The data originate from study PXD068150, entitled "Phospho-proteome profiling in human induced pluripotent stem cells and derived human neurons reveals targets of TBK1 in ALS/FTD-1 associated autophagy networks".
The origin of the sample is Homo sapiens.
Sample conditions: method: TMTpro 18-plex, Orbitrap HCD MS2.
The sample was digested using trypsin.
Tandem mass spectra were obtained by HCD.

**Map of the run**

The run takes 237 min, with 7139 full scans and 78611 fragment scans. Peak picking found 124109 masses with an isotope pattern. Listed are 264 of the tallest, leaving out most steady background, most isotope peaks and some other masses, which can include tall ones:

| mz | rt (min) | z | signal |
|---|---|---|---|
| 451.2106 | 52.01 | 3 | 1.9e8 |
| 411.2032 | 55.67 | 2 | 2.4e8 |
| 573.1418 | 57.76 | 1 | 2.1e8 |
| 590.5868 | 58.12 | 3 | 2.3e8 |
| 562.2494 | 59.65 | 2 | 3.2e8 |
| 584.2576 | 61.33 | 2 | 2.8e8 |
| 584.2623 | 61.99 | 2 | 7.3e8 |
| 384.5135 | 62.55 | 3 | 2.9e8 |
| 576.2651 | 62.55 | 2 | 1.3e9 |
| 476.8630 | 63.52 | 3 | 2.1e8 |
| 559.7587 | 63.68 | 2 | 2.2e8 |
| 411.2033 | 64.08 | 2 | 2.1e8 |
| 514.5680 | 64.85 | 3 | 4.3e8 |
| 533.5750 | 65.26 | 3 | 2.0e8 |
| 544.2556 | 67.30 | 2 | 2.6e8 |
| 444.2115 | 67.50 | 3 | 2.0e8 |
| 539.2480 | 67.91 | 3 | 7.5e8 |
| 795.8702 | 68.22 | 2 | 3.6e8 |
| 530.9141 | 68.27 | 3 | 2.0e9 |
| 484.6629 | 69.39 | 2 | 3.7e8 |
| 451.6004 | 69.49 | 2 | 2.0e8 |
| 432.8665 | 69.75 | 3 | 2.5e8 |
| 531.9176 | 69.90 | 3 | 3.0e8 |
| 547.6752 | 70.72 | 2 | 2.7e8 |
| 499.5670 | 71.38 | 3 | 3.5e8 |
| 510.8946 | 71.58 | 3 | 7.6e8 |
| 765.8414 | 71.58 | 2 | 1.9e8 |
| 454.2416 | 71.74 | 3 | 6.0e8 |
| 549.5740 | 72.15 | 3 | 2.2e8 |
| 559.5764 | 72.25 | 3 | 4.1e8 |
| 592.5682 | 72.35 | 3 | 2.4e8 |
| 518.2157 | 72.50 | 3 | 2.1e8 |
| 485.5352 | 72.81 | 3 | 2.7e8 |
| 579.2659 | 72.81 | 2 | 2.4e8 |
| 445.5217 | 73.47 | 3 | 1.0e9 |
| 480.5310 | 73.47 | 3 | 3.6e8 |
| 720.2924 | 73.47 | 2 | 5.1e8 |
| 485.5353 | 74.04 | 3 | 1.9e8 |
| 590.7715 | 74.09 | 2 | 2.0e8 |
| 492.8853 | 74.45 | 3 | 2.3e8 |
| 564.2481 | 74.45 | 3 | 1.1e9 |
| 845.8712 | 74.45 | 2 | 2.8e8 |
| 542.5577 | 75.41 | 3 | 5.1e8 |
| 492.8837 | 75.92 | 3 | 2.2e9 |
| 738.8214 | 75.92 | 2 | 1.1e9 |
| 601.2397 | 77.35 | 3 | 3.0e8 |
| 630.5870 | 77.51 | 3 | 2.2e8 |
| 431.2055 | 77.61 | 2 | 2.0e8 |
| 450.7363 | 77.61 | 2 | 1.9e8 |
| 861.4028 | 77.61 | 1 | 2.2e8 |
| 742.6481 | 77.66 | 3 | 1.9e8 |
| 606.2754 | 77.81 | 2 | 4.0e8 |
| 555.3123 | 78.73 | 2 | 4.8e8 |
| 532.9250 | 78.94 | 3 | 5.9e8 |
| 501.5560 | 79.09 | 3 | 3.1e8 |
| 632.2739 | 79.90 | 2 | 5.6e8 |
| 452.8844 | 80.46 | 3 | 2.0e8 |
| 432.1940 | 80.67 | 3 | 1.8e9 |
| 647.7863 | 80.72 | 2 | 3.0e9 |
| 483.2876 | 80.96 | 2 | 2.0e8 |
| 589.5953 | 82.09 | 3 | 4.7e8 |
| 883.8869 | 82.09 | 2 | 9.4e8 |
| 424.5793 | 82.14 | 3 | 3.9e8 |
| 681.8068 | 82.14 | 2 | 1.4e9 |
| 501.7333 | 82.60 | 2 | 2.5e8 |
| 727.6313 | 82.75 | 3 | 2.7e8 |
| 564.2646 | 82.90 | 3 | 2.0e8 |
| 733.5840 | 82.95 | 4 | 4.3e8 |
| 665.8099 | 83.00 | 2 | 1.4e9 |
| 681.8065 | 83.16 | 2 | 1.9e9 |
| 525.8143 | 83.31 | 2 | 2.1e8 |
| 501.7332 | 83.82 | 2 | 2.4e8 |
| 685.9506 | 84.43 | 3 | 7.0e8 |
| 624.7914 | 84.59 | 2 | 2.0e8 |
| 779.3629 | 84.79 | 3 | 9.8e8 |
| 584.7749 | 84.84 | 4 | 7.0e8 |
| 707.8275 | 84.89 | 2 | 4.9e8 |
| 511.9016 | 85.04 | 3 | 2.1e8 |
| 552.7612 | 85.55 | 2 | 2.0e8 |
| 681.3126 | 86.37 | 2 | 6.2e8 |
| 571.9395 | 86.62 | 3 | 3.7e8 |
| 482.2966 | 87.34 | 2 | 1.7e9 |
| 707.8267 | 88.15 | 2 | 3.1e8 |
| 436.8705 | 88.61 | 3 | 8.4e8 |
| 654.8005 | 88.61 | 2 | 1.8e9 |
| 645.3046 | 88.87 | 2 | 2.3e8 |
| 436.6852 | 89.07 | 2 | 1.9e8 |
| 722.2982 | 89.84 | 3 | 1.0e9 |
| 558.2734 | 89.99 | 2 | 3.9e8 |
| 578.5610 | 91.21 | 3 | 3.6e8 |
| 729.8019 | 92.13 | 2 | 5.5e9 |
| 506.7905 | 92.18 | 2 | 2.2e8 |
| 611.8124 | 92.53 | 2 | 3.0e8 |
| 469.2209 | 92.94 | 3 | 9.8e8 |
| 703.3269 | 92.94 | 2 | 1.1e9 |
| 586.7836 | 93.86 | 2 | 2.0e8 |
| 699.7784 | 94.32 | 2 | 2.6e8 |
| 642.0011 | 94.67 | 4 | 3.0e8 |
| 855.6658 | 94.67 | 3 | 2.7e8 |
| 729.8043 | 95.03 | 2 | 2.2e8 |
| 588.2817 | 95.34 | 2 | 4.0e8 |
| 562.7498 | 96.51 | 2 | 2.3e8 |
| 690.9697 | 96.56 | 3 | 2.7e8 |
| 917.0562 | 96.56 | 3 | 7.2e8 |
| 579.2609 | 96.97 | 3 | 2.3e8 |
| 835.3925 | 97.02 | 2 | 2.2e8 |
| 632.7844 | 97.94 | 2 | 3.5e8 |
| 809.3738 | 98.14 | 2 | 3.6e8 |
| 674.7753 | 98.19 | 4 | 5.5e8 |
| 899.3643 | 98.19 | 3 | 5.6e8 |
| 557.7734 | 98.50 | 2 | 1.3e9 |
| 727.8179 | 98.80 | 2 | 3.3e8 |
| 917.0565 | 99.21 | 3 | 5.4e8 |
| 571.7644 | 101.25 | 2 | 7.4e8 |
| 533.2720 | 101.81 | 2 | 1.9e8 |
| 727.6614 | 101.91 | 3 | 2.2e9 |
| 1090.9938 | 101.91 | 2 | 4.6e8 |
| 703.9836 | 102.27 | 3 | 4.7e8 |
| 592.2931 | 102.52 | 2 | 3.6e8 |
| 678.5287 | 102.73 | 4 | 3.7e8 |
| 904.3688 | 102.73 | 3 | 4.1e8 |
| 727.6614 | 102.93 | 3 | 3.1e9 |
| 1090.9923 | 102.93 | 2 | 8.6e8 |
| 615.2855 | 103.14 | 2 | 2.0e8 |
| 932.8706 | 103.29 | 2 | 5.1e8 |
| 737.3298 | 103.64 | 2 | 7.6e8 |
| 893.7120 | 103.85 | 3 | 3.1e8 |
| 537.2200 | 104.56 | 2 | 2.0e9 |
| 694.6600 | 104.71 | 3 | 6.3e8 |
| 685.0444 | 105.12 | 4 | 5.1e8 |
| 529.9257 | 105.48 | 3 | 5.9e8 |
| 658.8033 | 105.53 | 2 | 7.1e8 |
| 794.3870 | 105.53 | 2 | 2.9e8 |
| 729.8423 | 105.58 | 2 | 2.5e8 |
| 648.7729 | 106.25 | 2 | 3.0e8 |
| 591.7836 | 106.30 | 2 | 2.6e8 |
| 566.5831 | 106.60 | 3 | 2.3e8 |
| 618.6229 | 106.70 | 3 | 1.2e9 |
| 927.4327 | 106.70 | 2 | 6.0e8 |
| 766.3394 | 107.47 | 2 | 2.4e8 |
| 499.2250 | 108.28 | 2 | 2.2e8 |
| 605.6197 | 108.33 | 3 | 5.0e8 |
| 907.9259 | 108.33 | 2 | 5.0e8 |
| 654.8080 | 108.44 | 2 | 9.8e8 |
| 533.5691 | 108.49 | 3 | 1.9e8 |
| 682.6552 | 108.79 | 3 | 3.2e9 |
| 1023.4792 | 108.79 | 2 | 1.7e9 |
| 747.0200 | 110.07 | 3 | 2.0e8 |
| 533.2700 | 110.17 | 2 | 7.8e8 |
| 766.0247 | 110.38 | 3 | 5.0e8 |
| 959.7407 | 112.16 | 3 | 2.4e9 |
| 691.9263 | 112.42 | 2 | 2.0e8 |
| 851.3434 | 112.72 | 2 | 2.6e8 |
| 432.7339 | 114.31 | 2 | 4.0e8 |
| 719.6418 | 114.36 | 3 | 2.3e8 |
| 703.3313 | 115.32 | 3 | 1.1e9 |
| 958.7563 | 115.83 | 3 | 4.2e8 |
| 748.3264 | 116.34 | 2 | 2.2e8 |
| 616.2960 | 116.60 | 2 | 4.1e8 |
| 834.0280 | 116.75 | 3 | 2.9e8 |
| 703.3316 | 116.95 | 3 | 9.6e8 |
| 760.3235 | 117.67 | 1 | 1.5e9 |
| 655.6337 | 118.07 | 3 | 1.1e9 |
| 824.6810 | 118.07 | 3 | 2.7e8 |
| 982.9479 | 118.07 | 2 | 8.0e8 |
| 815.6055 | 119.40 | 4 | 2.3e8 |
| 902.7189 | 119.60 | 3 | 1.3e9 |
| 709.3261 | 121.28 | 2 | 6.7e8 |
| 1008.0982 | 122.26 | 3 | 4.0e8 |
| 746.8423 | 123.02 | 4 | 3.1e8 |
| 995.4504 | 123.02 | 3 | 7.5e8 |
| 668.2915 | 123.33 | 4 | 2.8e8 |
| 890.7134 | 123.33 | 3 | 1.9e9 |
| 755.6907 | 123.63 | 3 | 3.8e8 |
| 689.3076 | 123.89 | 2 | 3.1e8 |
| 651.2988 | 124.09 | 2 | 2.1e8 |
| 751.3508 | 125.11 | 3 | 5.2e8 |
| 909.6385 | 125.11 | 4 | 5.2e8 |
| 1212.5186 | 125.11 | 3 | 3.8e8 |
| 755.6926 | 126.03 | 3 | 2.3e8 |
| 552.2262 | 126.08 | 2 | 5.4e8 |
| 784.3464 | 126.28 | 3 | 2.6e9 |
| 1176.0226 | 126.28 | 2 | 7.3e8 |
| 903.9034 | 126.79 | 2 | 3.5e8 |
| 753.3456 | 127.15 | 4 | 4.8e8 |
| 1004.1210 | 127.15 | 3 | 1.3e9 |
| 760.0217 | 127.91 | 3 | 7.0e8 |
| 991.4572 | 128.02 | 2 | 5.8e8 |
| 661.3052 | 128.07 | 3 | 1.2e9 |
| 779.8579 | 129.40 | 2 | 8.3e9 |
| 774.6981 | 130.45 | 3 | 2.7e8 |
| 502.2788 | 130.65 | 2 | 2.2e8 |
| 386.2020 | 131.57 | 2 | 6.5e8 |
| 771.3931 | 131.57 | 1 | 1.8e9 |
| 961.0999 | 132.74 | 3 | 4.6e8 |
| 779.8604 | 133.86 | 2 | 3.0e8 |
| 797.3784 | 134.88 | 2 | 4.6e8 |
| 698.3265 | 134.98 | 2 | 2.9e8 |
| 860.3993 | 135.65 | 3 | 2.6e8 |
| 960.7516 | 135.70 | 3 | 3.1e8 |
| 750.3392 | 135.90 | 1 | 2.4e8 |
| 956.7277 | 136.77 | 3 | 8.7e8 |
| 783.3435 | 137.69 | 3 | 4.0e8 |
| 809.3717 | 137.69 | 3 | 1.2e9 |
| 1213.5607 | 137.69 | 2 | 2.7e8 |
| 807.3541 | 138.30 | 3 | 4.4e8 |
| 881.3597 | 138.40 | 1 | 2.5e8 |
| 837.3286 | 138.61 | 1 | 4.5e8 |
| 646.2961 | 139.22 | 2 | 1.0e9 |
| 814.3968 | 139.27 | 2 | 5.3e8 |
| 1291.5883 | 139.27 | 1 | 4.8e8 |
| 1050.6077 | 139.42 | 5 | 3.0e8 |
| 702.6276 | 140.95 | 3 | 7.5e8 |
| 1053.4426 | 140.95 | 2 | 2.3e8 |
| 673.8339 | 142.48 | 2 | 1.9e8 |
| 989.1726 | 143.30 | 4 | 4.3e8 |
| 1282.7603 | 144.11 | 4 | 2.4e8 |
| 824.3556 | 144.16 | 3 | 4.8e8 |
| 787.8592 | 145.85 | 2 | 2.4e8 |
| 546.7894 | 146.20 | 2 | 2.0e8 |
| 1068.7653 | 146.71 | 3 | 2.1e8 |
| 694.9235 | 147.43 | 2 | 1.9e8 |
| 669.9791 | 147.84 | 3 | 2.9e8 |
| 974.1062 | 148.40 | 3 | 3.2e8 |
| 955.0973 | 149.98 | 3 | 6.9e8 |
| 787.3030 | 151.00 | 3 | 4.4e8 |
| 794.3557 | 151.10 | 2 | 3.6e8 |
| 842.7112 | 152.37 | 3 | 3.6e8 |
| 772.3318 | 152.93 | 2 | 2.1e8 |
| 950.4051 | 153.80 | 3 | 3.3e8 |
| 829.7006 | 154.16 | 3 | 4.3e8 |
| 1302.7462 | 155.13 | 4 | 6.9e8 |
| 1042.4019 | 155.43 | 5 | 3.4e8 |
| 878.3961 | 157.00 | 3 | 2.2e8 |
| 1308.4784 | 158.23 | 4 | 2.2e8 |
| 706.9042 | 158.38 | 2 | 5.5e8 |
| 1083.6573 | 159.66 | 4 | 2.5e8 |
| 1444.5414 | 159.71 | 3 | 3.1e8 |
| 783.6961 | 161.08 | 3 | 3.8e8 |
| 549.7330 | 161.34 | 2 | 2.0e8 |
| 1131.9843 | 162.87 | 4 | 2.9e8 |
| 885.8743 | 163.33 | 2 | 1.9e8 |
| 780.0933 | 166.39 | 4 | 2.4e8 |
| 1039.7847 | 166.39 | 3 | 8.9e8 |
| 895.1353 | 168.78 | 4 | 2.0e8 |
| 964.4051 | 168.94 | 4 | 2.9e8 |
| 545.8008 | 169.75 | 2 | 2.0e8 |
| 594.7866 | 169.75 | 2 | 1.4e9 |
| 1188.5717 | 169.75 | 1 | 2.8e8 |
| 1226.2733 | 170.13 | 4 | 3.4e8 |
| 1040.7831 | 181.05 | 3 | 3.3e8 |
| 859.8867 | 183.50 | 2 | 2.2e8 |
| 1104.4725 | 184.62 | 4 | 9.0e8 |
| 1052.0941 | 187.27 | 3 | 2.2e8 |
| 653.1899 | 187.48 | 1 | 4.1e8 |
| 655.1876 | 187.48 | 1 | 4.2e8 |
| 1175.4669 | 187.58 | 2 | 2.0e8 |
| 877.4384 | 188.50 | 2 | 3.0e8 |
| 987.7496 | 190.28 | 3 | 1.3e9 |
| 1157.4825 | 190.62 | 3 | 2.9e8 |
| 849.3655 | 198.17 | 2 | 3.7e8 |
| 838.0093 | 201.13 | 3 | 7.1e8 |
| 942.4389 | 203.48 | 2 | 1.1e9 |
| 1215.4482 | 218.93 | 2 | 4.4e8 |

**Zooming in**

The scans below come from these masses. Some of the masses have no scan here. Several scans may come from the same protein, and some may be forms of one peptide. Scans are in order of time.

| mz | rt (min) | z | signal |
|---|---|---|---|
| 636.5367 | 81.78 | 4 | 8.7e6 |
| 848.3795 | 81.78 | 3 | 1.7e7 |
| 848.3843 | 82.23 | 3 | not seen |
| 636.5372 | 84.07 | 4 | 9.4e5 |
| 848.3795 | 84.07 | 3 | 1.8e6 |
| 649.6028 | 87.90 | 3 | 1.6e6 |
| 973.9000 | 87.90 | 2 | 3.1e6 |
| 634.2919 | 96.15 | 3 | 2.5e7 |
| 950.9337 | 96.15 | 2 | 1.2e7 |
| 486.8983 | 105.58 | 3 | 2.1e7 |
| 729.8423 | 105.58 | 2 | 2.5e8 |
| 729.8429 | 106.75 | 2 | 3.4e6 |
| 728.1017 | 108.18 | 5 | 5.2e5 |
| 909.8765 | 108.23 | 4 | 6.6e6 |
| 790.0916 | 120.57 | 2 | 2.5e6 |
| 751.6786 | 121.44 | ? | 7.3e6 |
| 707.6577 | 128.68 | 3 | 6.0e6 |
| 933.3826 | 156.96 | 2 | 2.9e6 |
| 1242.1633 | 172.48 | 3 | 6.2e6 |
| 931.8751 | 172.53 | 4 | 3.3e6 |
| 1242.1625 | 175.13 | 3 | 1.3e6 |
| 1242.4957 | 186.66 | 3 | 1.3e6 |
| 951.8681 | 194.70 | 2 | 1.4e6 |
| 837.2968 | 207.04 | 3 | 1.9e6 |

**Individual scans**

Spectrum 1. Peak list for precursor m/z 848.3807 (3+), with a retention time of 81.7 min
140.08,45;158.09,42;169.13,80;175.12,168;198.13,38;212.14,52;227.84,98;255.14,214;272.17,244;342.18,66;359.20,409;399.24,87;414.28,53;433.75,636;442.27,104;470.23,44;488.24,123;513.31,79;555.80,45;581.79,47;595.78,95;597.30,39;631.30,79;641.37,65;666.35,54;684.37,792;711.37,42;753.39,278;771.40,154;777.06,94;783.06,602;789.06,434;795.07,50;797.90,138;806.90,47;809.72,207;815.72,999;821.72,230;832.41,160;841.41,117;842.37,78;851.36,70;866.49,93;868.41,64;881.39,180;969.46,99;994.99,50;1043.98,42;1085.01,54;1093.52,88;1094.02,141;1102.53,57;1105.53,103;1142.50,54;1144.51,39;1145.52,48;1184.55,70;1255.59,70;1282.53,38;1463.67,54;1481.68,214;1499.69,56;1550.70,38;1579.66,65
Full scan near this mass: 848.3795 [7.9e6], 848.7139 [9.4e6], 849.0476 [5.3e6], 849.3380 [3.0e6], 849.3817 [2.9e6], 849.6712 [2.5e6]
What each peak is: 175.12: y1, 272.17: y2, 359.20: y3, 488.24: y4, 684.37: y6, 851.36: y7, 1282.53: y11, 1579.66: y14, 442.27: b1, 513.31: b2, 641.37: b3, 399.24: b4^2+, 595.78: b7^2+, 631.30: b8^2+, 158.09: y1-17, 255.14: y2-17, 342.18: y3-17, 470.23: y4-18, 666.35: y6-18, 753.39: y7-98, 868.41: y8-98, 969.46: y9-98, 1184.55: y11-98, 1255.59: y12-98, 1481.68: y14-98, 866.49: b5-98, 433.75: b5-98^2+, 797.90: b12-98^2+, 881.39: b13-98^2+, 1043.98: b16-98^2+, 414.28: a1, 815.72: precursor-98^3+, 842.37: precursor-18^3+
Interpretation: (tmtpro)-HAQRS(ph)PEASQTDS(ph)PVESPR
Probability correct: 99%
Other contenders: none found

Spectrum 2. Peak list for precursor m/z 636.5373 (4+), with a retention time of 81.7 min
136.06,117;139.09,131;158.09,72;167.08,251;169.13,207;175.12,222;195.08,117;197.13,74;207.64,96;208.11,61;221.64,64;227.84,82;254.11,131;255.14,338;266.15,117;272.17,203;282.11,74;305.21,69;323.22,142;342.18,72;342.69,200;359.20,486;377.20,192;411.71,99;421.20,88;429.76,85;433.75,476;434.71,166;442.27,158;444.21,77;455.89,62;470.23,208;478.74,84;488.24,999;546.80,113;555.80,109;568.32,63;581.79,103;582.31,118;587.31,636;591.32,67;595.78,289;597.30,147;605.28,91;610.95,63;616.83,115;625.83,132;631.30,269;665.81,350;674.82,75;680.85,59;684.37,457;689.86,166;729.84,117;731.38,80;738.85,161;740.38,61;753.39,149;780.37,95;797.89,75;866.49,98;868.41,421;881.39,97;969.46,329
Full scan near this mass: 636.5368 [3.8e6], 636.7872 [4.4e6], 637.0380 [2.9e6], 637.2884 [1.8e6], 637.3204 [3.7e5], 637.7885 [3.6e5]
The same neutral mass as scan 1, at another charge and at about the same time. The peaks in common include that scan's b1, b7^2+, b8^2+, y1, y2, y3, y4 and y6.
What each peak is: 175.12: y1, 272.17: y2, 359.20: y3, 488.24: y4, 587.31: y5, 684.37: y6, 342.69: y6^2+, 442.27: b1, 221.64: b1^2+, 595.78: b7^2+, 631.30: b8^2+, 421.20: b8^3+, 674.82: b9^2+, 738.85: b10^2+, 158.09: y1-17, 255.14: y2-17, 342.18: y3-17, 470.23: y4-18, 753.39: y7-98, 377.20: y7-98^2+, 868.41: y8-98, 434.71: y8-98^2+, 969.46: y9-98, 866.49: b5-98, 433.75: b5-98^2+, 546.80: b7-98^2+, 582.31: b8-98^2+, 625.83: b9-98^2+, 665.81: b9-18^2+, 689.86: b10-98^2+, 729.84: b10-18^2+, 740.38: b11-98^2+, 780.37: b11-18^2+, 797.89: b12-98^2+, 881.39: b13-98^2+, 169.13: internal-PV-28, 197.13: internal-PV, 305.21: cleaved tag
Interpretation: (tmtpro)-HAQRS(ph)PEASQTDS(ph)PVESPR
Probability correct: 99%
Other contenders: none found

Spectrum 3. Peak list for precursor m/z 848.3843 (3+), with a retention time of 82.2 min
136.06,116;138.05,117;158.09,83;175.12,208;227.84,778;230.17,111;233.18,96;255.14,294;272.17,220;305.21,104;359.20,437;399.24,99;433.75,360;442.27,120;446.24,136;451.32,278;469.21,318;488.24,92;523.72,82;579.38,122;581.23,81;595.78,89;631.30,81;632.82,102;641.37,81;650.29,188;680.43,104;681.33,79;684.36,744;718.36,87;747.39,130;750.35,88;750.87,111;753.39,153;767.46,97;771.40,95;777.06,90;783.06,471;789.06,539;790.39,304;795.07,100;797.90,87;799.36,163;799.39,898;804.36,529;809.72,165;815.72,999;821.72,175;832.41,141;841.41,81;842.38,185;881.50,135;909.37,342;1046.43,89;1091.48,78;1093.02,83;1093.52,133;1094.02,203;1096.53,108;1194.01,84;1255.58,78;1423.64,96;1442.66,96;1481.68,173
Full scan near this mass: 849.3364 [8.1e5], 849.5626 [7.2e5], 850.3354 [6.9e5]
The same precursor as scan 1. Shared peaks include that scan's b4^2+, b7^2+, b8^2+, y1, y2, y3, y4 and y6.
What each peak is: 175.12: y1, 272.17: y2, 359.20: y3, 488.24: y4, 684.36: y6, 442.27: b1, 641.37: b3, 399.24: b4^2+, 595.78: b7^2+, 631.30: b8^2+, 158.09: y1-17, 255.14: y2-17, 753.39: y7-98, 1255.58: y12-98, 1481.68: y14-98, 433.75: b5-98^2+, 797.90: b12-98^2+, 815.72: precursor-98^3+, 842.38: precursor-18^3+, 305.21: cleaved tag
Interpretation: (tmtpro)-HAQRS(ph)PEASQTDS(ph)PVESPR
Probability correct: 85%
Other contenders: none found

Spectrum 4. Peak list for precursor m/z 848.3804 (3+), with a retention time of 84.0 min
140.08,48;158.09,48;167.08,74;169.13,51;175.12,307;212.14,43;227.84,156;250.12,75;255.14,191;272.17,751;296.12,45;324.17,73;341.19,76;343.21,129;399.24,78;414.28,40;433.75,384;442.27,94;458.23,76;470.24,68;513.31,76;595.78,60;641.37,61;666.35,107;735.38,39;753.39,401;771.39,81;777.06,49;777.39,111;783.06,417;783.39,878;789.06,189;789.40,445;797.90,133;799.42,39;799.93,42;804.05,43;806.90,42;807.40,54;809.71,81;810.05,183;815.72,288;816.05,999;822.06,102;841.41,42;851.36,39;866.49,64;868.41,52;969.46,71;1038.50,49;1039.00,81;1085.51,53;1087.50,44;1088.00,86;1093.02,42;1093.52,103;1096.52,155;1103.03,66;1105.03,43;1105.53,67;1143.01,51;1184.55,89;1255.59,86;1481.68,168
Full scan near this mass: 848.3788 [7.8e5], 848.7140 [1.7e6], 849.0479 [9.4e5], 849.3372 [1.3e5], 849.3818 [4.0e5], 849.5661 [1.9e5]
Same neutral mass as scan 2, at another charge, but 2 min later. A modification may sit on another residue here, which would move the fragments between the two sites. Shared peaks include scan 2's b1, b7^2+, y1 and y2.
What each peak is: 175.12: y1, 272.17: y2, 851.36: y7, 442.27: b1, 513.31: b2, 641.37: b3, 399.24: b4^2+, 595.78: b7^2+, 158.09: y1-17, 255.14: y2-17, 341.19: y3-98, 470.24: y4-98, 666.35: y6-98, 753.39: y7-98, 868.41: y8-98, 969.46: y9-98, 1184.55: y11-98, 1255.59: y12-98, 1481.68: y14-98, 866.49: b5-98, 433.75: b5-98^2+, 797.90: b12-98^2+, 841.41: b13-98^2+, 1087.50: b17-98^2+, 414.28: a1, 815.72: precursor-98^3+, 1088.00: b17-98^2+ iso1
Interpretation: (tmtpro)-HAQRS(ph)PEASQTDSPVES(ph)PR
Probability correct: 99%
Other contenders: none found

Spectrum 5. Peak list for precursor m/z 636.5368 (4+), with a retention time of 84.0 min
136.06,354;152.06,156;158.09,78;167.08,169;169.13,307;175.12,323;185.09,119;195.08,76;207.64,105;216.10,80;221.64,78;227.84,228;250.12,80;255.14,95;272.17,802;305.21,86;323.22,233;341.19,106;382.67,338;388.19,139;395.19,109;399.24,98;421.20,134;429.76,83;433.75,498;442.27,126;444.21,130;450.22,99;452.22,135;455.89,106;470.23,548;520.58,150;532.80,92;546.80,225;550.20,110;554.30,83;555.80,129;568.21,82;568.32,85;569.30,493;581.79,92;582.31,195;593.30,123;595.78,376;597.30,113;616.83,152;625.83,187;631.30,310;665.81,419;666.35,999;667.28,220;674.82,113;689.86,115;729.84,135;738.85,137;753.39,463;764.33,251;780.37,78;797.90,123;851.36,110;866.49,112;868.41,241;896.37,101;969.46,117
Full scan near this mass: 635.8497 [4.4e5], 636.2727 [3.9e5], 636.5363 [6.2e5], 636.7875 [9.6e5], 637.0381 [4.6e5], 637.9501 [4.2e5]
The same neutral mass as scan 4, in a different charge state and at about the same time. Shared peaks include scan 4's b1, b4^2+, b7^2+, y1, y2 and y7.
What each peak is: 175.12: y1, 272.17: y2, 568.21: y4, 667.28: y5, 764.33: y6, 382.67: y6^2+, 851.36: y7, 442.27: b1, 221.64: b1^2+, 399.24: b4^2+, 595.78: b7^2+, 631.30: b8^2+, 421.20: b8^3+, 674.82: b9^2+, 450.22: b9^3+, 738.85: b10^2+, 158.09: y1-17, 255.14: y2-17, 341.19: y3-98, 470.23: y4-98, 550.20: y4-18, 569.30: y5-98, 666.35: y6-98, 753.39: y7-98, 868.41: y8-98, 969.46: y9-98, 866.49: b5-98, 433.75: b5-98^2+, 546.80: b7-98^2+, 582.31: b8-98^2+, 625.83: b9-98^2+, 665.81: b9-18^2+, 689.86: b10-98^2+, 729.84: b10-18^2+, 780.37: b11-18^2+, 797.90: b12-98^2+, 167.08: internal-SP-18, 185.09: internal-SP, 216.10: internal-SQ, 305.21: cleaved tag
Interpretation: (tmtpro)-HAQRS(ph)PEASQTDSPVES(ph)PR
Probability correct: 99%
Other contenders: none found

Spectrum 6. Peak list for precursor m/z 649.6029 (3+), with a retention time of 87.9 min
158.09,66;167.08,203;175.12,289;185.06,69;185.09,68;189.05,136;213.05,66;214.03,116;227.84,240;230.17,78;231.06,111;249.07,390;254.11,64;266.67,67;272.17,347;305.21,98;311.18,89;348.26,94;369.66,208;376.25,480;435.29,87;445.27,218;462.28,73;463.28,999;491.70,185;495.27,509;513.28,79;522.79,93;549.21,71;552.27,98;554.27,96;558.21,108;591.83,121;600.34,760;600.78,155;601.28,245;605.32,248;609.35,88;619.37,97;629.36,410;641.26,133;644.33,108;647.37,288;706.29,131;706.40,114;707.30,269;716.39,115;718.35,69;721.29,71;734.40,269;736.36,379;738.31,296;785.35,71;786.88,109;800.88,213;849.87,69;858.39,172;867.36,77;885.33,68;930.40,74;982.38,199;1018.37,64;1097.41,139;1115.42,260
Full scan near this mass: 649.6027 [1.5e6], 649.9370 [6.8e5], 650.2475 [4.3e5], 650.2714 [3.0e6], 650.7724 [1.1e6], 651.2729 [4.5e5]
What each peak is: 249.07: y2, 376.25: b1, 463.28: b2, 647.37: b4, 734.40: b5, 522.79: b8^2+, 644.33: b10^2+, 785.35: b12^2+, 849.87: b13^2+, 231.06: y2-18, 1018.37: y9-98, 1115.42: y10-98, 558.21: y10-98^2+, 445.27: b2-18, 629.36: b4-18, 716.39: b5-18, 736.36: b12-98^2+, 800.88: b13-98^2+, 858.39: b14-98^2+, 348.26: a1, 435.29: a2, 619.37: a4, 706.40: a5, 167.08: internal-SP-18, 185.09: internal-SP, 311.18: internal-PGR, 554.27: internal-PGRQD, 305.21: cleaved tag
Interpretation: (tmtpro)-ASPSSPGRQDS(ph)DEDD
Probability correct: 99%
Other contenders: none found

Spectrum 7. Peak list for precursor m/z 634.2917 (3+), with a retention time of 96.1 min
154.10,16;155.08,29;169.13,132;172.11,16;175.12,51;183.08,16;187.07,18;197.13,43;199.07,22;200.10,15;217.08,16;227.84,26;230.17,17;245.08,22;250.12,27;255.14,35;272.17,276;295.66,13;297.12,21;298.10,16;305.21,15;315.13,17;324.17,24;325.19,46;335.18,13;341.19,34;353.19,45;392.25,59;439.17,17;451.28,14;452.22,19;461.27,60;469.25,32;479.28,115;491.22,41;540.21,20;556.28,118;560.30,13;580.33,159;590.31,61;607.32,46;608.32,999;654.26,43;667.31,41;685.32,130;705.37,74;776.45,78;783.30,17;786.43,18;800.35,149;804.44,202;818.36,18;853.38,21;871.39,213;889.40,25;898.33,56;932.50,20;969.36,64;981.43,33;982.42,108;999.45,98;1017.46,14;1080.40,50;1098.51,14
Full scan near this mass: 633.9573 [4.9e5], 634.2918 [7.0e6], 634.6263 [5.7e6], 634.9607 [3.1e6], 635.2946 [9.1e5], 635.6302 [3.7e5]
What each peak is: 175.12: y1, 272.17: y2, 439.17: y3, 654.26: y5, 783.30: y6, 898.33: y7, 969.36: y8, 392.25: b1, 479.28: b2, 608.32: b3, 705.37: b4, 804.44: b5, 932.50: b6, 255.14: y2-17, 341.19: y3-98, 469.25: y4-98, 556.28: y5-98, 685.32: y6-98, 800.35: y7-98, 871.39: y8-98, 999.45: y9-98, 1080.40: y9-17, 540.21: y9-18^2+, 1098.51: y10-98, 461.27: b2-18, 590.31: b3-18, 786.43: b5-18, 451.28: a2, 580.33: a3, 776.45: a5, 169.13: internal-PV-28, 172.11: internal-QA-28, 187.07: internal-AD, 197.13: internal-PV, 199.07: internal-SE-18, 200.10: internal-QA, 217.08: internal-SE, 245.08: internal-DE, 315.13: internal-QAD, 325.19: internal-PVQ, 305.21: cleaved tag
Interpretation: (tmtpro)-SSEPVQADESQS(ph)PR
Probability correct: 99%
Other contenders: none found

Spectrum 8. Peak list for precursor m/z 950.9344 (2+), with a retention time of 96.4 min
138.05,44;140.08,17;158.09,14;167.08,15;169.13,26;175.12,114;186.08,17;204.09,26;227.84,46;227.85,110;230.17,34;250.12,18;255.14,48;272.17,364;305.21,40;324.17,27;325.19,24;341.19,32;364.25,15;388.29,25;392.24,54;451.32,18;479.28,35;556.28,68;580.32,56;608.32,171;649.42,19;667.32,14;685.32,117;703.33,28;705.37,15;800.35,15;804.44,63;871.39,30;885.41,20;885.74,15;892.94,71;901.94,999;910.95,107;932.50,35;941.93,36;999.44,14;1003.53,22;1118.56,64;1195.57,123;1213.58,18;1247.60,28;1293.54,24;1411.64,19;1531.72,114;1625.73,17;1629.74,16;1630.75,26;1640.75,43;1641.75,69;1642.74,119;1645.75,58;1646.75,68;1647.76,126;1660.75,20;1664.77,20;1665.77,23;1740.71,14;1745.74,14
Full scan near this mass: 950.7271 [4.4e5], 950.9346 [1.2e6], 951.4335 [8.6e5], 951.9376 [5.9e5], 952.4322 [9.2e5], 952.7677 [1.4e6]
The same neutral mass as scan 7, at another charge and at about the same time. Recurring here: that scan's b1, b2, b3, b4, b5, b6, y1 and y2.
What each peak is: 175.12: y1, 272.17: y2, 1293.54: y11, 392.24: b1, 479.28: b2, 608.32: b3, 705.37: b4, 804.44: b5, 932.50: b6, 1003.53: b7, 1118.56: b8, 1247.60: b9, 158.09: y1-17, 255.14: y2-17, 341.19: y3-98, 556.28: y5-98, 685.32: y6-98, 800.35: y7-98, 871.39: y8-98, 999.44: y9-98, 1195.57: y11-98, 1411.64: y13-98, 1531.72: b12-98, 364.25: a1, 580.32: a3, 901.94: precursor-98^2+, 941.93: precursor-18^2+, 325.19: internal-PVQ, 305.21: cleaved tag
Interpretation: (tmtpro)-SSEPVQADESQS(ph)PR
Probability correct: 98%
Other contenders: none found

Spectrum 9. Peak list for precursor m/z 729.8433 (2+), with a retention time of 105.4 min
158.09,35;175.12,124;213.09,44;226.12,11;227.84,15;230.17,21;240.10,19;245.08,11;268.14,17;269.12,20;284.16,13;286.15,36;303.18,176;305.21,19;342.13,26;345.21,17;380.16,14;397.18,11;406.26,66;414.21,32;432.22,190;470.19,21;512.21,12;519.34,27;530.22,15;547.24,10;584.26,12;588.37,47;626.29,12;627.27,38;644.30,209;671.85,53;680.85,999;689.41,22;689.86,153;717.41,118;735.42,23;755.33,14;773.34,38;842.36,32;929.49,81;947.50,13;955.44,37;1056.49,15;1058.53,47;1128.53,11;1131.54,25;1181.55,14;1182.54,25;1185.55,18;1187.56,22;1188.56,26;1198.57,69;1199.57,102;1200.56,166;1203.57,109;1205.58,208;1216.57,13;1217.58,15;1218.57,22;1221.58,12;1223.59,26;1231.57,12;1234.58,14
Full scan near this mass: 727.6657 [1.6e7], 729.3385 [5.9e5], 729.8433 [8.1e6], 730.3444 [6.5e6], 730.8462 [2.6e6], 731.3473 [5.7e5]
What each peak is: 175.12: y1, 303.18: y2, 432.22: y3, 547.24: y4, 644.30: y5, 773.34: y6, 406.26: b1, 519.34: b2, 158.09: y1-17, 286.15: y2-17, 414.21: y3-18, 530.22: y4-17, 626.29: y5-18, 627.27: y5-17, 755.33: y6-18, 842.36: y7-98, 955.44: y8-98, 588.37: b3-98, 717.41: b4-98, 929.49: b6-98, 1058.53: b7-98, 680.85: precursor-98^2+, 213.09: internal-PD, 245.08: internal-DE, 342.13: internal-EPD, 470.19: internal-PDEQ, 305.21: cleaved tag
Interpretation: (tmtpro)-TIS(ph)EPDEQR
Probability correct: 99%
Other contenders: none found

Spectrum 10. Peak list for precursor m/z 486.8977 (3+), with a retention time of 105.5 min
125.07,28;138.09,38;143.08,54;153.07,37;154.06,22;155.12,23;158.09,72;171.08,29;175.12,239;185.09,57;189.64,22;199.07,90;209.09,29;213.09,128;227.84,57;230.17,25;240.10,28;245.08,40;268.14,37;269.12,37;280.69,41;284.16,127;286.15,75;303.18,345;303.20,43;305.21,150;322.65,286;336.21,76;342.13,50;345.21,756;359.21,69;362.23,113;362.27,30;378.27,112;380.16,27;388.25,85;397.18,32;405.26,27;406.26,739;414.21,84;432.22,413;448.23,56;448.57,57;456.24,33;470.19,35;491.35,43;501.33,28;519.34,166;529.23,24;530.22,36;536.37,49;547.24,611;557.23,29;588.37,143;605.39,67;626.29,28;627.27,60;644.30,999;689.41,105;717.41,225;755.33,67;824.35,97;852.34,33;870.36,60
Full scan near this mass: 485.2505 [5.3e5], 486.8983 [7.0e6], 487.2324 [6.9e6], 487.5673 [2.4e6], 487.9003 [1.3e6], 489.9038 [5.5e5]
Same neutral mass as scan 9, at another charge and at about the same time. Shared peaks include that scan's b1, b2, y1, y2, y3, y4 and y5.
What each peak is: 175.12: y1, 303.18: y2, 432.22: y3, 547.24: y4, 644.30: y5, 322.65: y5^2+, 406.26: b1, 519.34: b2, 158.09: y1-17, 286.15: y2-17, 414.21: y3-18, 529.23: y4-18, 530.22: y4-17, 626.29: y5-18, 627.27: y5-17, 755.33: y6-18, 501.33: b2-18, 588.37: b3-98, 717.41: b4-98, 378.27: a1, 491.35: a2, 185.09: internal-PD-28, 213.09: internal-PD, 245.08: internal-DE, 342.13: internal-EPD, 470.19: internal-PDEQ, 305.21: cleaved tag
Interpretation: (tmtpro)-TIS(ph)EPDEQR
Probability correct: 99%
Other contenders: none found

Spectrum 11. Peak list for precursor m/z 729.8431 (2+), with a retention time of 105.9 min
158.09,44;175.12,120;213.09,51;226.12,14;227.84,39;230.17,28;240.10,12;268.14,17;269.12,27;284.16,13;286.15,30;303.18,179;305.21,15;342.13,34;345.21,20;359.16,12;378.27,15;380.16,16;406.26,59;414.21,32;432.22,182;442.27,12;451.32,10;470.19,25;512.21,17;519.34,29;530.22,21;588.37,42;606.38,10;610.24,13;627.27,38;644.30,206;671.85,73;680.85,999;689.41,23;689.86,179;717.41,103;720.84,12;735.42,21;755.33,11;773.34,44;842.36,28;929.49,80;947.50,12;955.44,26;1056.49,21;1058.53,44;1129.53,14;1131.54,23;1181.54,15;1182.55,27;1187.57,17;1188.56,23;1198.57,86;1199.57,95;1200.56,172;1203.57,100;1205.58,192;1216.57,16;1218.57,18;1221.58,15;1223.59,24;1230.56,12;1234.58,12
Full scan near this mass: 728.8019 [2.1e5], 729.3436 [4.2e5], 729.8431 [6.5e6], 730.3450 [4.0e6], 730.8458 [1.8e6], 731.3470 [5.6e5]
Same neutral mass as scan 10, at another charge and at about the same time. Recurring here: that scan's b1, b2, y1, y2, y3 and y5.
What each peak is: 175.12: y1, 303.18: y2, 432.22: y3, 644.30: y5, 773.34: y6, 406.26: b1, 519.34: b2, 158.09: y1-17, 286.15: y2-17, 414.21: y3-18, 530.22: y4-17, 627.27: y5-17, 755.33: y6-18, 842.36: y7-98, 955.44: y8-98, 588.37: b3-98, 717.41: b4-98, 929.49: b6-98, 1058.53: b7-98, 378.27: a1, 680.85: precursor-98^2+, 720.84: precursor-18^2+, 213.09: internal-PD, 342.13: internal-EPD, 470.19: internal-PDEQ, 305.21: cleaved tag
Interpretation: (tmtpro)-TIS(ph)EPDEQR
Probability correct: 99%
Other contenders: none found

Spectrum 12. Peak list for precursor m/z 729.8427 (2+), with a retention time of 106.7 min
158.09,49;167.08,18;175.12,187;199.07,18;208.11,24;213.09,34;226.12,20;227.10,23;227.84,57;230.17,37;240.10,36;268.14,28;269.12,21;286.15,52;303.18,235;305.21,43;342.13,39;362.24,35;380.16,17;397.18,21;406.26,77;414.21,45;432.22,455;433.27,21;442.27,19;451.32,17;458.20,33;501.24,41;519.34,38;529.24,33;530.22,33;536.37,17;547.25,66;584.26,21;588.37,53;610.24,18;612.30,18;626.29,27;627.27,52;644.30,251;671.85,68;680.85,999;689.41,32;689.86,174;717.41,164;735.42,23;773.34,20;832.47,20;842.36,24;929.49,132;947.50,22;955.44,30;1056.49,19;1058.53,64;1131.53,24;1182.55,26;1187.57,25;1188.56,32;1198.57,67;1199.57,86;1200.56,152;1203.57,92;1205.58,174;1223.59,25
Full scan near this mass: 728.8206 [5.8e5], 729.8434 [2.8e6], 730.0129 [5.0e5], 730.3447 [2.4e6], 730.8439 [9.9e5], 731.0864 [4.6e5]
The same neutral mass as scan 10, at another charge. Shared peaks include scan 10's b1, b2, y1, y2, y3, y4 and y5.
What each peak is: 175.12: y1, 303.18: y2, 432.22: y3, 547.25: y4, 644.30: y5, 773.34: y6, 406.26: b1, 519.34: b2, 158.09: y1-17, 286.15: y2-17, 414.21: y3-18, 529.24: y4-18, 530.22: y4-17, 626.29: y5-18, 627.27: y5-17, 842.36: y7-98, 955.44: y8-98, 588.37: b3-98, 717.41: b4-98, 929.49: b6-98, 1058.53: b7-98, 680.85: precursor-98^2+, 213.09: internal-PD, 227.10: internal-EP, 342.13: internal-EPD, 305.21: cleaved tag
Interpretation: (tmtpro)-TIS(ph)EPDEQR
Probability correct: 99%
Other contenders: none found

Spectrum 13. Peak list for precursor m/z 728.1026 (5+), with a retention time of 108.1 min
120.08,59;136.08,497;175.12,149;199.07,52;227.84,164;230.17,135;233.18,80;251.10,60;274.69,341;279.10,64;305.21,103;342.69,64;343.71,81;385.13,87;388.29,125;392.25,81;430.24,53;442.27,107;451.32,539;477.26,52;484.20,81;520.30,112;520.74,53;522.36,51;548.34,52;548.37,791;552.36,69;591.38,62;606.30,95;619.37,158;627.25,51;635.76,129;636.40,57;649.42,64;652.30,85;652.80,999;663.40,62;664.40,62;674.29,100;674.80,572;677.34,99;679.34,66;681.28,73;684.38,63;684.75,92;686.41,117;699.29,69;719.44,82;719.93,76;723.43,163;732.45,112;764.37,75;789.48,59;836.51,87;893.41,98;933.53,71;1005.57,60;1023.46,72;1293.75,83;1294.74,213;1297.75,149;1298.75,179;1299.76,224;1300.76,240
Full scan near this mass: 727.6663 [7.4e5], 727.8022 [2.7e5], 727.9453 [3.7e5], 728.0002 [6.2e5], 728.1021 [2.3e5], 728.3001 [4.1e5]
What each peak is: 451.32: y1, 548.37: y2, 274.69: y2^2+, 663.40: y3, 442.27: b1, 684.38: b3, 342.69: b3^2+, 684.75: b9^2+, 520.74: b7-98^2+, 635.76: b9-98^2+, 136.08: immonium Y, 305.21: cleaved tag
Interpretation: (tmtpro)-HNQGDS(ph)DDDVEETHPM(ox)DGNDSDYDPK(tmtpro)
Probability correct: 90%
Other contenders: none found
Likely co-fragmented peptide: (tmtpro)-SQVISNAK(tmtpro) [z=2] - 520.30: b2, 522.36: y2, 619.37: b3, 636.40: y3, 723.43: y4, 732.45: b4, 836.51: y5, 933.53: b6

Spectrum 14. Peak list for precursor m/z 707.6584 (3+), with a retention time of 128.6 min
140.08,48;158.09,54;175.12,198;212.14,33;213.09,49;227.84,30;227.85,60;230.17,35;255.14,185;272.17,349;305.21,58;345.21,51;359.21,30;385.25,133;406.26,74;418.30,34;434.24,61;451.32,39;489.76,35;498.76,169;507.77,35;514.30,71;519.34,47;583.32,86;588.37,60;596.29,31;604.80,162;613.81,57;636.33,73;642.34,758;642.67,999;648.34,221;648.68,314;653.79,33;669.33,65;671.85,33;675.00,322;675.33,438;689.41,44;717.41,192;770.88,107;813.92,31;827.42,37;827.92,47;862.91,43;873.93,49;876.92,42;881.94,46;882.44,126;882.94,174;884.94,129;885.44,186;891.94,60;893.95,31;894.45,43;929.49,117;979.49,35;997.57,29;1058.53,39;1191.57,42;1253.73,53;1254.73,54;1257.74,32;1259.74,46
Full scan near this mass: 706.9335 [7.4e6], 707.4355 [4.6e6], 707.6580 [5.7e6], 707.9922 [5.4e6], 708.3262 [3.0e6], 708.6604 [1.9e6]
Relative to scan 9, this peptide measures about 662.28 Da heavier. The peaks in common include scan 9's b1, b2 and y1.
What each peak is: 175.12: y1, 272.17: y2, 385.25: y3, 514.30: y4, 653.79: y10^2+, 406.26: b1, 519.34: b2, 158.09: y1-17, 255.14: y2-17, 583.32: y5-98, 434.24: y7-98^2+, 498.76: y8-98^2+, 604.80: y10-98^2+, 669.33: y11-98^2+, 588.37: b3-98, 717.41: b4-98, 929.49: b6-98, 1058.53: b7-98, 671.85: b9-98^2+, 675.00: precursor-98^3+, 305.21: cleaved tag, 675.33: precursor-98^3+ iso1
Interpretation: (tmtpro)-TIS(ph)EPDEQRS(ph)ELPR
Probability correct: 99%
Other contenders: none found

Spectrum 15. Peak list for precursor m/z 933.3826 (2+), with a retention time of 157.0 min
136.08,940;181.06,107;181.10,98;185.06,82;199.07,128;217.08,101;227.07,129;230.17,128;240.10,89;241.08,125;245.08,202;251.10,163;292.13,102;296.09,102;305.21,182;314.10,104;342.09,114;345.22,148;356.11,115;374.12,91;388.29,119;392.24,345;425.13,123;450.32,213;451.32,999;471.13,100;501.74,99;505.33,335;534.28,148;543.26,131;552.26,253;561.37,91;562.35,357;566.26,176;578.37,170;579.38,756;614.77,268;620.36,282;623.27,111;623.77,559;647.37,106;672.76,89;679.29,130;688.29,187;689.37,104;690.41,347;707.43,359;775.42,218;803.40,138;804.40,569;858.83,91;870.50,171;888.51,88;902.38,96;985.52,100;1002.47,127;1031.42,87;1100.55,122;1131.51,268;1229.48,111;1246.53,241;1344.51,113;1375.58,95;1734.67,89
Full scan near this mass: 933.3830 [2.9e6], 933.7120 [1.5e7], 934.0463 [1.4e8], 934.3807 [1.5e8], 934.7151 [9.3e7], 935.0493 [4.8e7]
What each peak is: 534.28: b2, 647.37: b3, 775.42: b4, 888.51: b5, 870.50: b5-18, 305.21: cleaved tag
Interpretation: (tmtpro)-NDLQLS(ph)ESGSDSDD
Probability correct: 15%
Other contenders: (tmtpro)-NDLQLSES(ph)GSDSDD, probability 10%

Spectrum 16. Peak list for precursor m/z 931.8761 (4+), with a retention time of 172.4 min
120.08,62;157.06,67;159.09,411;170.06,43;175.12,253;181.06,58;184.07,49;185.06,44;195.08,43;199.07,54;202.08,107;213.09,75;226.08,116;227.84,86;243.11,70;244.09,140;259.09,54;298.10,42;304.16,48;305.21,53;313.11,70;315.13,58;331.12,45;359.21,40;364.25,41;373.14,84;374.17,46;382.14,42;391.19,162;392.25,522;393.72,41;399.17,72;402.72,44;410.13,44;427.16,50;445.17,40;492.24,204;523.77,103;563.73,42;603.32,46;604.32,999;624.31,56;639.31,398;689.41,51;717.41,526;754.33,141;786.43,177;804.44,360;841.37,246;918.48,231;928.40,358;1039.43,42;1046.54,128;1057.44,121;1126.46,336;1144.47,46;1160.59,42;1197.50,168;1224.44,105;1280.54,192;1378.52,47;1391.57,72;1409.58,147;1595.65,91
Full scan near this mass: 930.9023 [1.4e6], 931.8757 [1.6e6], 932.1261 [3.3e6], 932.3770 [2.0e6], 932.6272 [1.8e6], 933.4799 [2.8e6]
What each peak is: 175.12: y1, 304.16: y2, 391.19: y3, 492.24: y4, 639.31: y5, 754.33: y6, 841.37: y7, 928.40: y8, 1057.44: y9, 1224.44: y10, 392.25: b1, 604.32: b3, 717.41: b4, 804.44: b5, 918.48: b6, 1046.54: b7, 1160.59: b8, 374.17: y3-17, 1039.43: y9-18, 1126.46: y10-98, 563.73: y10-98^2+, 1197.50: y11-98, 1378.52: y12-98, 786.43: b5-18, 364.25: a1, 689.41: a4, 184.07: internal-SN-18, 202.08: internal-SN, 213.09: internal-PD, 243.11: internal-NQ, 244.09: internal-DQ, 259.09: internal-EE, 313.11: internal-SDQ-18, 315.13: internal-DQA, 331.12: internal-SDQ, 373.14: internal-NEE, 427.16: internal-EEW-18, 445.17: internal-EEW, 120.08: immonium F, 159.09: immonium W, 305.21: cleaved tag
Interpretation: (tmtpro)-SPDLSNQNSDQANEEWET(ph)AS(ph)ESSDFTSER
Probability correct: 95%
Other contenders: none found

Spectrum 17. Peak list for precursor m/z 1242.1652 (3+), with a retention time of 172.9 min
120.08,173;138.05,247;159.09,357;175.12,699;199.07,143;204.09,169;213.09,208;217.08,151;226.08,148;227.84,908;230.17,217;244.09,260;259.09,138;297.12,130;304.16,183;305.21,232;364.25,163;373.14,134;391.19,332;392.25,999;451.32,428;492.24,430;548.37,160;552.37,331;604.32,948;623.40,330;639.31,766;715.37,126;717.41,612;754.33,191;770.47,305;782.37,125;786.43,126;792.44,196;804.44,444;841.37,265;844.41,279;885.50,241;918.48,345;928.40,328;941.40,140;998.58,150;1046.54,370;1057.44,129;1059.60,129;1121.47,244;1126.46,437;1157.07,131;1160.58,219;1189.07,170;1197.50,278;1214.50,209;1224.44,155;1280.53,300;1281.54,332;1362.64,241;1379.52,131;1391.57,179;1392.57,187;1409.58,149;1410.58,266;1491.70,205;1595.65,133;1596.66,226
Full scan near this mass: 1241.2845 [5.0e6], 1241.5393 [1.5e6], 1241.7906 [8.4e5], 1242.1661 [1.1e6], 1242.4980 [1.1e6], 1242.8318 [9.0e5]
Same neutral mass as scan 16, in a different charge state. Shared peaks include scan 16's y3, y4, y5, y6, y7, y8, y9 and y10.
What each peak is: 175.12: y1, 304.16: y2, 391.19: y3, 492.24: y4, 639.31: y5, 754.33: y6, 841.37: y7, 928.40: y8, 1057.44: y9, 1224.44: y10, 392.25: b1, 604.32: b3, 717.41: b4, 804.44: b5, 918.48: b6, 1046.54: b7, 1160.58: b8, 1362.64: b10, 1126.46: y10-98, 1197.50: y11-98, 786.43: b5-18, 364.25: a1, 199.07: internal-ES-18, 213.09: internal-PD, 217.08: internal-ES, 244.09: internal-DQ, 259.09: internal-EE, 373.14: internal-NEE, 120.08: immonium F, 159.09: immonium W, 305.21: cleaved tag
Interpretation: (tmtpro)-SPDLSNQNSDQANEEWET(ph)AS(ph)ESSDFTSER
Probability correct: 90%
Other contenders: (tmtpro)-SPDLSNQNS(ph)DQANEEWETAS(ph)ESSDFTSER, probability 5%

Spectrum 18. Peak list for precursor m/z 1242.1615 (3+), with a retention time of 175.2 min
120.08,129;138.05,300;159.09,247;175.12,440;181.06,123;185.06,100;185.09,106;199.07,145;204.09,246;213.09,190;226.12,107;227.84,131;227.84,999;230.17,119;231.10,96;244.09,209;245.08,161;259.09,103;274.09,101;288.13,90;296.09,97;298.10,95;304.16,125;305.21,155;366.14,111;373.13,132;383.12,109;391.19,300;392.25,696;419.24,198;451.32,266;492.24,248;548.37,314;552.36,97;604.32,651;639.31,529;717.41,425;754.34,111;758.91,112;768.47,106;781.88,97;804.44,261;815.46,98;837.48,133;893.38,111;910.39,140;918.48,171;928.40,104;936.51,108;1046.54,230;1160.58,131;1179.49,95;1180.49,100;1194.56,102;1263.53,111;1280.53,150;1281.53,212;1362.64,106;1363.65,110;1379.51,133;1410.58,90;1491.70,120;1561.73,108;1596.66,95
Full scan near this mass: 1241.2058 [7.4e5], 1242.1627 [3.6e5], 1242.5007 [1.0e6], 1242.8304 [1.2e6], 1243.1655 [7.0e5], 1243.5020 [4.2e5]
What each peak is: 175.12: y1, 304.16: y2, 391.19: y3, 492.24: y4, 639.31: y5, 754.34: y6, 392.25: b1, 604.32: b3, 717.41: b4, 804.44: b5, 918.48: b6, 1046.54: b7, 1160.58: b8, 1362.64: b10, 1561.73: b12, 910.39: y8-98, 185.09: internal-PD-28, 213.09: internal-PD, 231.10: internal-ET, 244.09: internal-DQ, 259.09: internal-EE, 373.13: internal-NEE, 120.08: immonium F, 159.09: immonium W, 305.21: cleaved tag, 1363.65: b10 iso1
Interpretation: (tmtpro)-SPDLSNQNSDQANEEWETAS(ph)ESS(ph)DFTSER
Probability correct: 20%
Other contenders: (tmtpro)-SPDLSNQNSDQANEEWETAS(ph)ES(ph)SDFTSER, probability 20%; (tmtpro)-SPDLSNQNSDQANEEWET(ph)AS(ph)ESSDFTSER, probability 20%; (tmtpro)-SPDLSNQNSDQANEEWET(ph)ASES(ph)SDFTSER, probability 20%

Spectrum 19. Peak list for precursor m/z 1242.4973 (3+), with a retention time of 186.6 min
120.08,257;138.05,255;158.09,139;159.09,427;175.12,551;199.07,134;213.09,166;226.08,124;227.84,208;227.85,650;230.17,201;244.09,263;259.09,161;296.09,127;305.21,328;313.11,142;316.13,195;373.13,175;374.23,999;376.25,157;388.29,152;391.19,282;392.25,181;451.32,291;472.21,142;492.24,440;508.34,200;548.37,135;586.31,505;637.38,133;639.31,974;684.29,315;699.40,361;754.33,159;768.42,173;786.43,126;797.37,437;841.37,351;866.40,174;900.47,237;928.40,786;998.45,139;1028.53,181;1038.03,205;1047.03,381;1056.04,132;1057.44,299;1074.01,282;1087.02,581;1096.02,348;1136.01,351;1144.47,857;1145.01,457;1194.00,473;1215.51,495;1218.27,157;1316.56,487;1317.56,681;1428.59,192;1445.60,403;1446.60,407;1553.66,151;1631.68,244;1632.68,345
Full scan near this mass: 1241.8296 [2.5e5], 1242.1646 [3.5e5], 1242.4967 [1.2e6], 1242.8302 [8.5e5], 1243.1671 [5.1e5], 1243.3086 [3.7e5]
What each peak is: 175.12: y1, 391.19: y3, 492.24: y4, 639.31: y5, 754.33: y6, 841.37: y7, 928.40: y8, 1057.44: y9, 1144.47: y10, 1215.51: y11, 1316.56: y12, 1445.60: y13, 1631.68: y14, 472.21: b1, 684.29: b3, 797.37: b4, 998.45: b6, 158.09: y1-17, 586.31: b3-98, 699.40: b4-98, 786.43: b5-98, 866.40: b5-18, 900.47: b6-98, 1028.53: b7-98, 213.09: internal-PD, 244.09: internal-DQ, 259.09: internal-EE, 316.13: internal-EW, 373.13: internal-NEE, 120.08: immonium F, 159.09: immonium W, 305.21: cleaved tag, 1317.56: y12 iso1, 1446.60: y13 iso1, 1632.68: y14 iso1
Interpretation: (tmtpro)-S(ph)PDLSNQNS(ph)DQANEEWETASESSDFTSER via the M+1 peak
Probability correct: 95%
Other contenders: none found

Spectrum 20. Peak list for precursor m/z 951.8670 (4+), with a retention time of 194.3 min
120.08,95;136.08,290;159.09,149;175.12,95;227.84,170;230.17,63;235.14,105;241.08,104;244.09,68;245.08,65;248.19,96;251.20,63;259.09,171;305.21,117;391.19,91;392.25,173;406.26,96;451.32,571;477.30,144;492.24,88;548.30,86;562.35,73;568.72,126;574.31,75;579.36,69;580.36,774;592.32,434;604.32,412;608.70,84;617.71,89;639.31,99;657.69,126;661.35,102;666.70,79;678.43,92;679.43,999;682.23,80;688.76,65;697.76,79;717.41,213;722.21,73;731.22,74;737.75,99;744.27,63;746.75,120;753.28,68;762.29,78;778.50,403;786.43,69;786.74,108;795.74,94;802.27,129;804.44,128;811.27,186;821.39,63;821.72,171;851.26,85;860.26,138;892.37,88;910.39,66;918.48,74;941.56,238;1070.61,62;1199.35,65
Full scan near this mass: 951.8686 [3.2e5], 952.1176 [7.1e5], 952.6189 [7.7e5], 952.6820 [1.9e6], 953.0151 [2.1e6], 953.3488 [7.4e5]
What each peak is: 175.12: y1, 391.19: y3, 492.24: y4, 639.31: y5, 392.25: b1, 604.32: b3, 717.41: b4, 804.44: b5, 918.48: b6, 910.39: y8-98, 786.43: b5-18, 120.08: immonium F, 159.09: immonium W, 305.21: cleaved tag
Interpretation: (tmtpro)-SPDLSNQNSDQANEEWET(ph)AS(ph)ES(ph)SDFTSER
Probability correct: 15%
Other contenders: (tmtpro)-SPDLSNQNSDQANEEWET(ph)AS(ph)ESS(ph)DFTSER, probability 15%; (tmtpro)-SPDLSNQNS(ph)DQANEEWET(ph)ASES(ph)SDFTSER, probability 15%; (tmtpro)-SPDLSNQNS(ph)DQANEEWETAS(ph)ES(ph)SDFTSER, probability 10%

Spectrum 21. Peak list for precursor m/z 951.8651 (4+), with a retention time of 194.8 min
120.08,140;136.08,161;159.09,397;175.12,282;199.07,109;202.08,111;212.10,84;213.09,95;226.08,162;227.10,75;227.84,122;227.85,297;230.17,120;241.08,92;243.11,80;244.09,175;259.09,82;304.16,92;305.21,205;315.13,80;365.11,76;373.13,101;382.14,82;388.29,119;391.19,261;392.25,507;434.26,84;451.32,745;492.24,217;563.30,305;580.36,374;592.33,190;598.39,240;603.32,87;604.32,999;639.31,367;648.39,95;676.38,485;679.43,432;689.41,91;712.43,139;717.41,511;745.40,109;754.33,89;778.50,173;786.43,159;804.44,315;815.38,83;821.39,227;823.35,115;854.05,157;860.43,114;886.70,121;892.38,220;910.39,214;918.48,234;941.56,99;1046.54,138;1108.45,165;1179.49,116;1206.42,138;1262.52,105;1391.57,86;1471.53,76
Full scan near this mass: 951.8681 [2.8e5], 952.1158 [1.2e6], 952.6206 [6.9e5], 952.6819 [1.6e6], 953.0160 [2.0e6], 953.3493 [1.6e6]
What each peak is: 175.12: y1, 304.16: y2, 391.19: y3, 492.24: y4, 639.31: y5, 754.33: y6, 392.25: b1, 604.32: b3, 717.41: b4, 804.44: b5, 918.48: b6, 1046.54: b7, 823.35: y7-98, 910.39: y8-98, 1206.42: y10-98, 786.43: b5-18, 689.41: a4, 202.08: internal-SN, 213.09: internal-PD, 241.08: internal-EE-18, 243.11: internal-NQ, 244.09: internal-DQ, 259.09: internal-EE, 315.13: internal-DQA, 373.13: internal-NEE, 120.08: immonium F, 159.09: immonium W, 305.21: cleaved tag
Interpretation: (tmtpro)-SPDLSNQNS(ph)DQANEEWETAS(ph)ESS(ph)DFTSER
Probability correct: 45%
Other contenders: (tmtpro)-SPDLSNQNSDQANEEWET(ph)AS(ph)ESS(ph)DFTSER, probability 35%; (tmtpro)-SPDLSNQNS(ph)DQANEEWETAS(ph)ES(ph)SDFTSER, probability 5%

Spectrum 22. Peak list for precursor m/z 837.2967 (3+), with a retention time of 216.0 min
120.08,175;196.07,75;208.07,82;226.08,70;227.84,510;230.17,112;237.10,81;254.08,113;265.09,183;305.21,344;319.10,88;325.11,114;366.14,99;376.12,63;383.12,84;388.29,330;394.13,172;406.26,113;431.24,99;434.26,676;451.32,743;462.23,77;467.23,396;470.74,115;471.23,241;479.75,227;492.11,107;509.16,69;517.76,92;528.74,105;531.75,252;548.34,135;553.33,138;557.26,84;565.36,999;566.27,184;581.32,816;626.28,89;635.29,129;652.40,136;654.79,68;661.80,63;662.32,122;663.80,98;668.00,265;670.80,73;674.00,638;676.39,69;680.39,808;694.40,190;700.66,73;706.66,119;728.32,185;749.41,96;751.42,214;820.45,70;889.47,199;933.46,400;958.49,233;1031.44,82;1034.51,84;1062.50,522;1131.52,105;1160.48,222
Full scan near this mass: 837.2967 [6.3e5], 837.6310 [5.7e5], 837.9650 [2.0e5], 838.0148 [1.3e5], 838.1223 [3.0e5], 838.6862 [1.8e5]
What each peak is: no assignments
Interpretation: no confident match

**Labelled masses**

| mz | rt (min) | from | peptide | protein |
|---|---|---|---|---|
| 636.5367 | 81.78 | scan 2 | (tmtpro)-HAQRS(ph)PEASQTDS(ph)PVESPR | TJP3 |
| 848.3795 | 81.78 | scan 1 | (tmtpro)-HAQRS(ph)PEASQTDS(ph)PVESPR | TJP3 |
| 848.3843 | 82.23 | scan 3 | (tmtpro)-HAQRS(ph)PEASQTDS(ph)PVESPR | TJP3 |
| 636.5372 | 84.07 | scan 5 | (tmtpro)-HAQRS(ph)PEASQTDSPVES(ph)PR | TJP3 |
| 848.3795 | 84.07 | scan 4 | (tmtpro)-HAQRS(ph)PEASQTDSPVES(ph)PR | TJP3 |
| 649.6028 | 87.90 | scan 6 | (tmtpro)-ASPSSPGRQDS(ph)DEDD | TJP3 |
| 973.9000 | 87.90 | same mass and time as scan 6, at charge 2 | (tmtpro)-ASPSSPGRQDS(ph)DEDD | TJP3 |
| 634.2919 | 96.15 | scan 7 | (tmtpro)-SSEPVQADESQS(ph)PR | TJP3 |
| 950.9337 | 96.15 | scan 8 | (tmtpro)-SSEPVQADESQS(ph)PR | TJP3 |
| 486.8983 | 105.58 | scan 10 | (tmtpro)-TIS(ph)EPDEQR | TJP3 |
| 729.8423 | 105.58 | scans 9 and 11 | (tmtpro)-TIS(ph)EPDEQR | TJP3 |
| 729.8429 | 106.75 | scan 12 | (tmtpro)-TIS(ph)EPDEQR | TJP3 |
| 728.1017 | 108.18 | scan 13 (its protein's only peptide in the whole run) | (tmtpro)-HNQGDS(ph)DDDVEETHPM(ox)DGNDSDYDPK(tmtpro) | RCOR3 (rests on one peptide) |
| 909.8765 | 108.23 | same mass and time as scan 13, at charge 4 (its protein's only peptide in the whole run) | (tmtpro)-HNQGDS(ph)DDDVEETHPM(ox)DGNDSDYDPK(tmtpro) | RCOR3 (rests on one peptide) |
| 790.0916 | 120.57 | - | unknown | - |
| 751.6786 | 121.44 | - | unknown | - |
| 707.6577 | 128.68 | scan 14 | (tmtpro)-TIS(ph)EPDEQRS(ph)ELPR | TJP3 |
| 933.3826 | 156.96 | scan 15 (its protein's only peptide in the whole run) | (tmtpro)-NDLQLS(ph)ESGSDSDD (only a guess) | EAF1 (or a close relative), if the peptide is right (rests on one peptide) |
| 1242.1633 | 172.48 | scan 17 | (tmtpro)-SPDLSNQNSDQANEEWET(ph)AS(ph)ESSDFTSER (site uncertain) | PRRC2A |
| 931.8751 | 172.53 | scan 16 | (tmtpro)-SPDLSNQNSDQANEEWET(ph)AS(ph)ESSDFTSER | PRRC2A |
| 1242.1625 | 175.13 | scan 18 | (tmtpro)-SPDLSNQNSDQANEEWETAS(ph)ESS(ph)DFTSER (only a guess) | PRRC2A, if the peptide is right |
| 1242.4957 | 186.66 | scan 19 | (tmtpro)-S(ph)PDLSNQNS(ph)DQANEEWETASESSDFTSER via the M+1 peak | PRRC2A |
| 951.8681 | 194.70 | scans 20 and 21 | (tmtpro)-SPDLSNQNS(ph)DQANEEWETAS(ph)ESS(ph)DFTSER (only a guess) | PRRC2A, if the peptide is right |
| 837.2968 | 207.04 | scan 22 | unknown | - |

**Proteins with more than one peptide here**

- Scans 1, 2, 3, 4, 5, 6, 7, 8, 9, 10, 11, 12 and 14: 5 peptides of Tight junction protein ZO-3 (TJP3, O95049). These scans cover residues 102-116, 315-333, 344-357 and 845-858 of its 919 residues.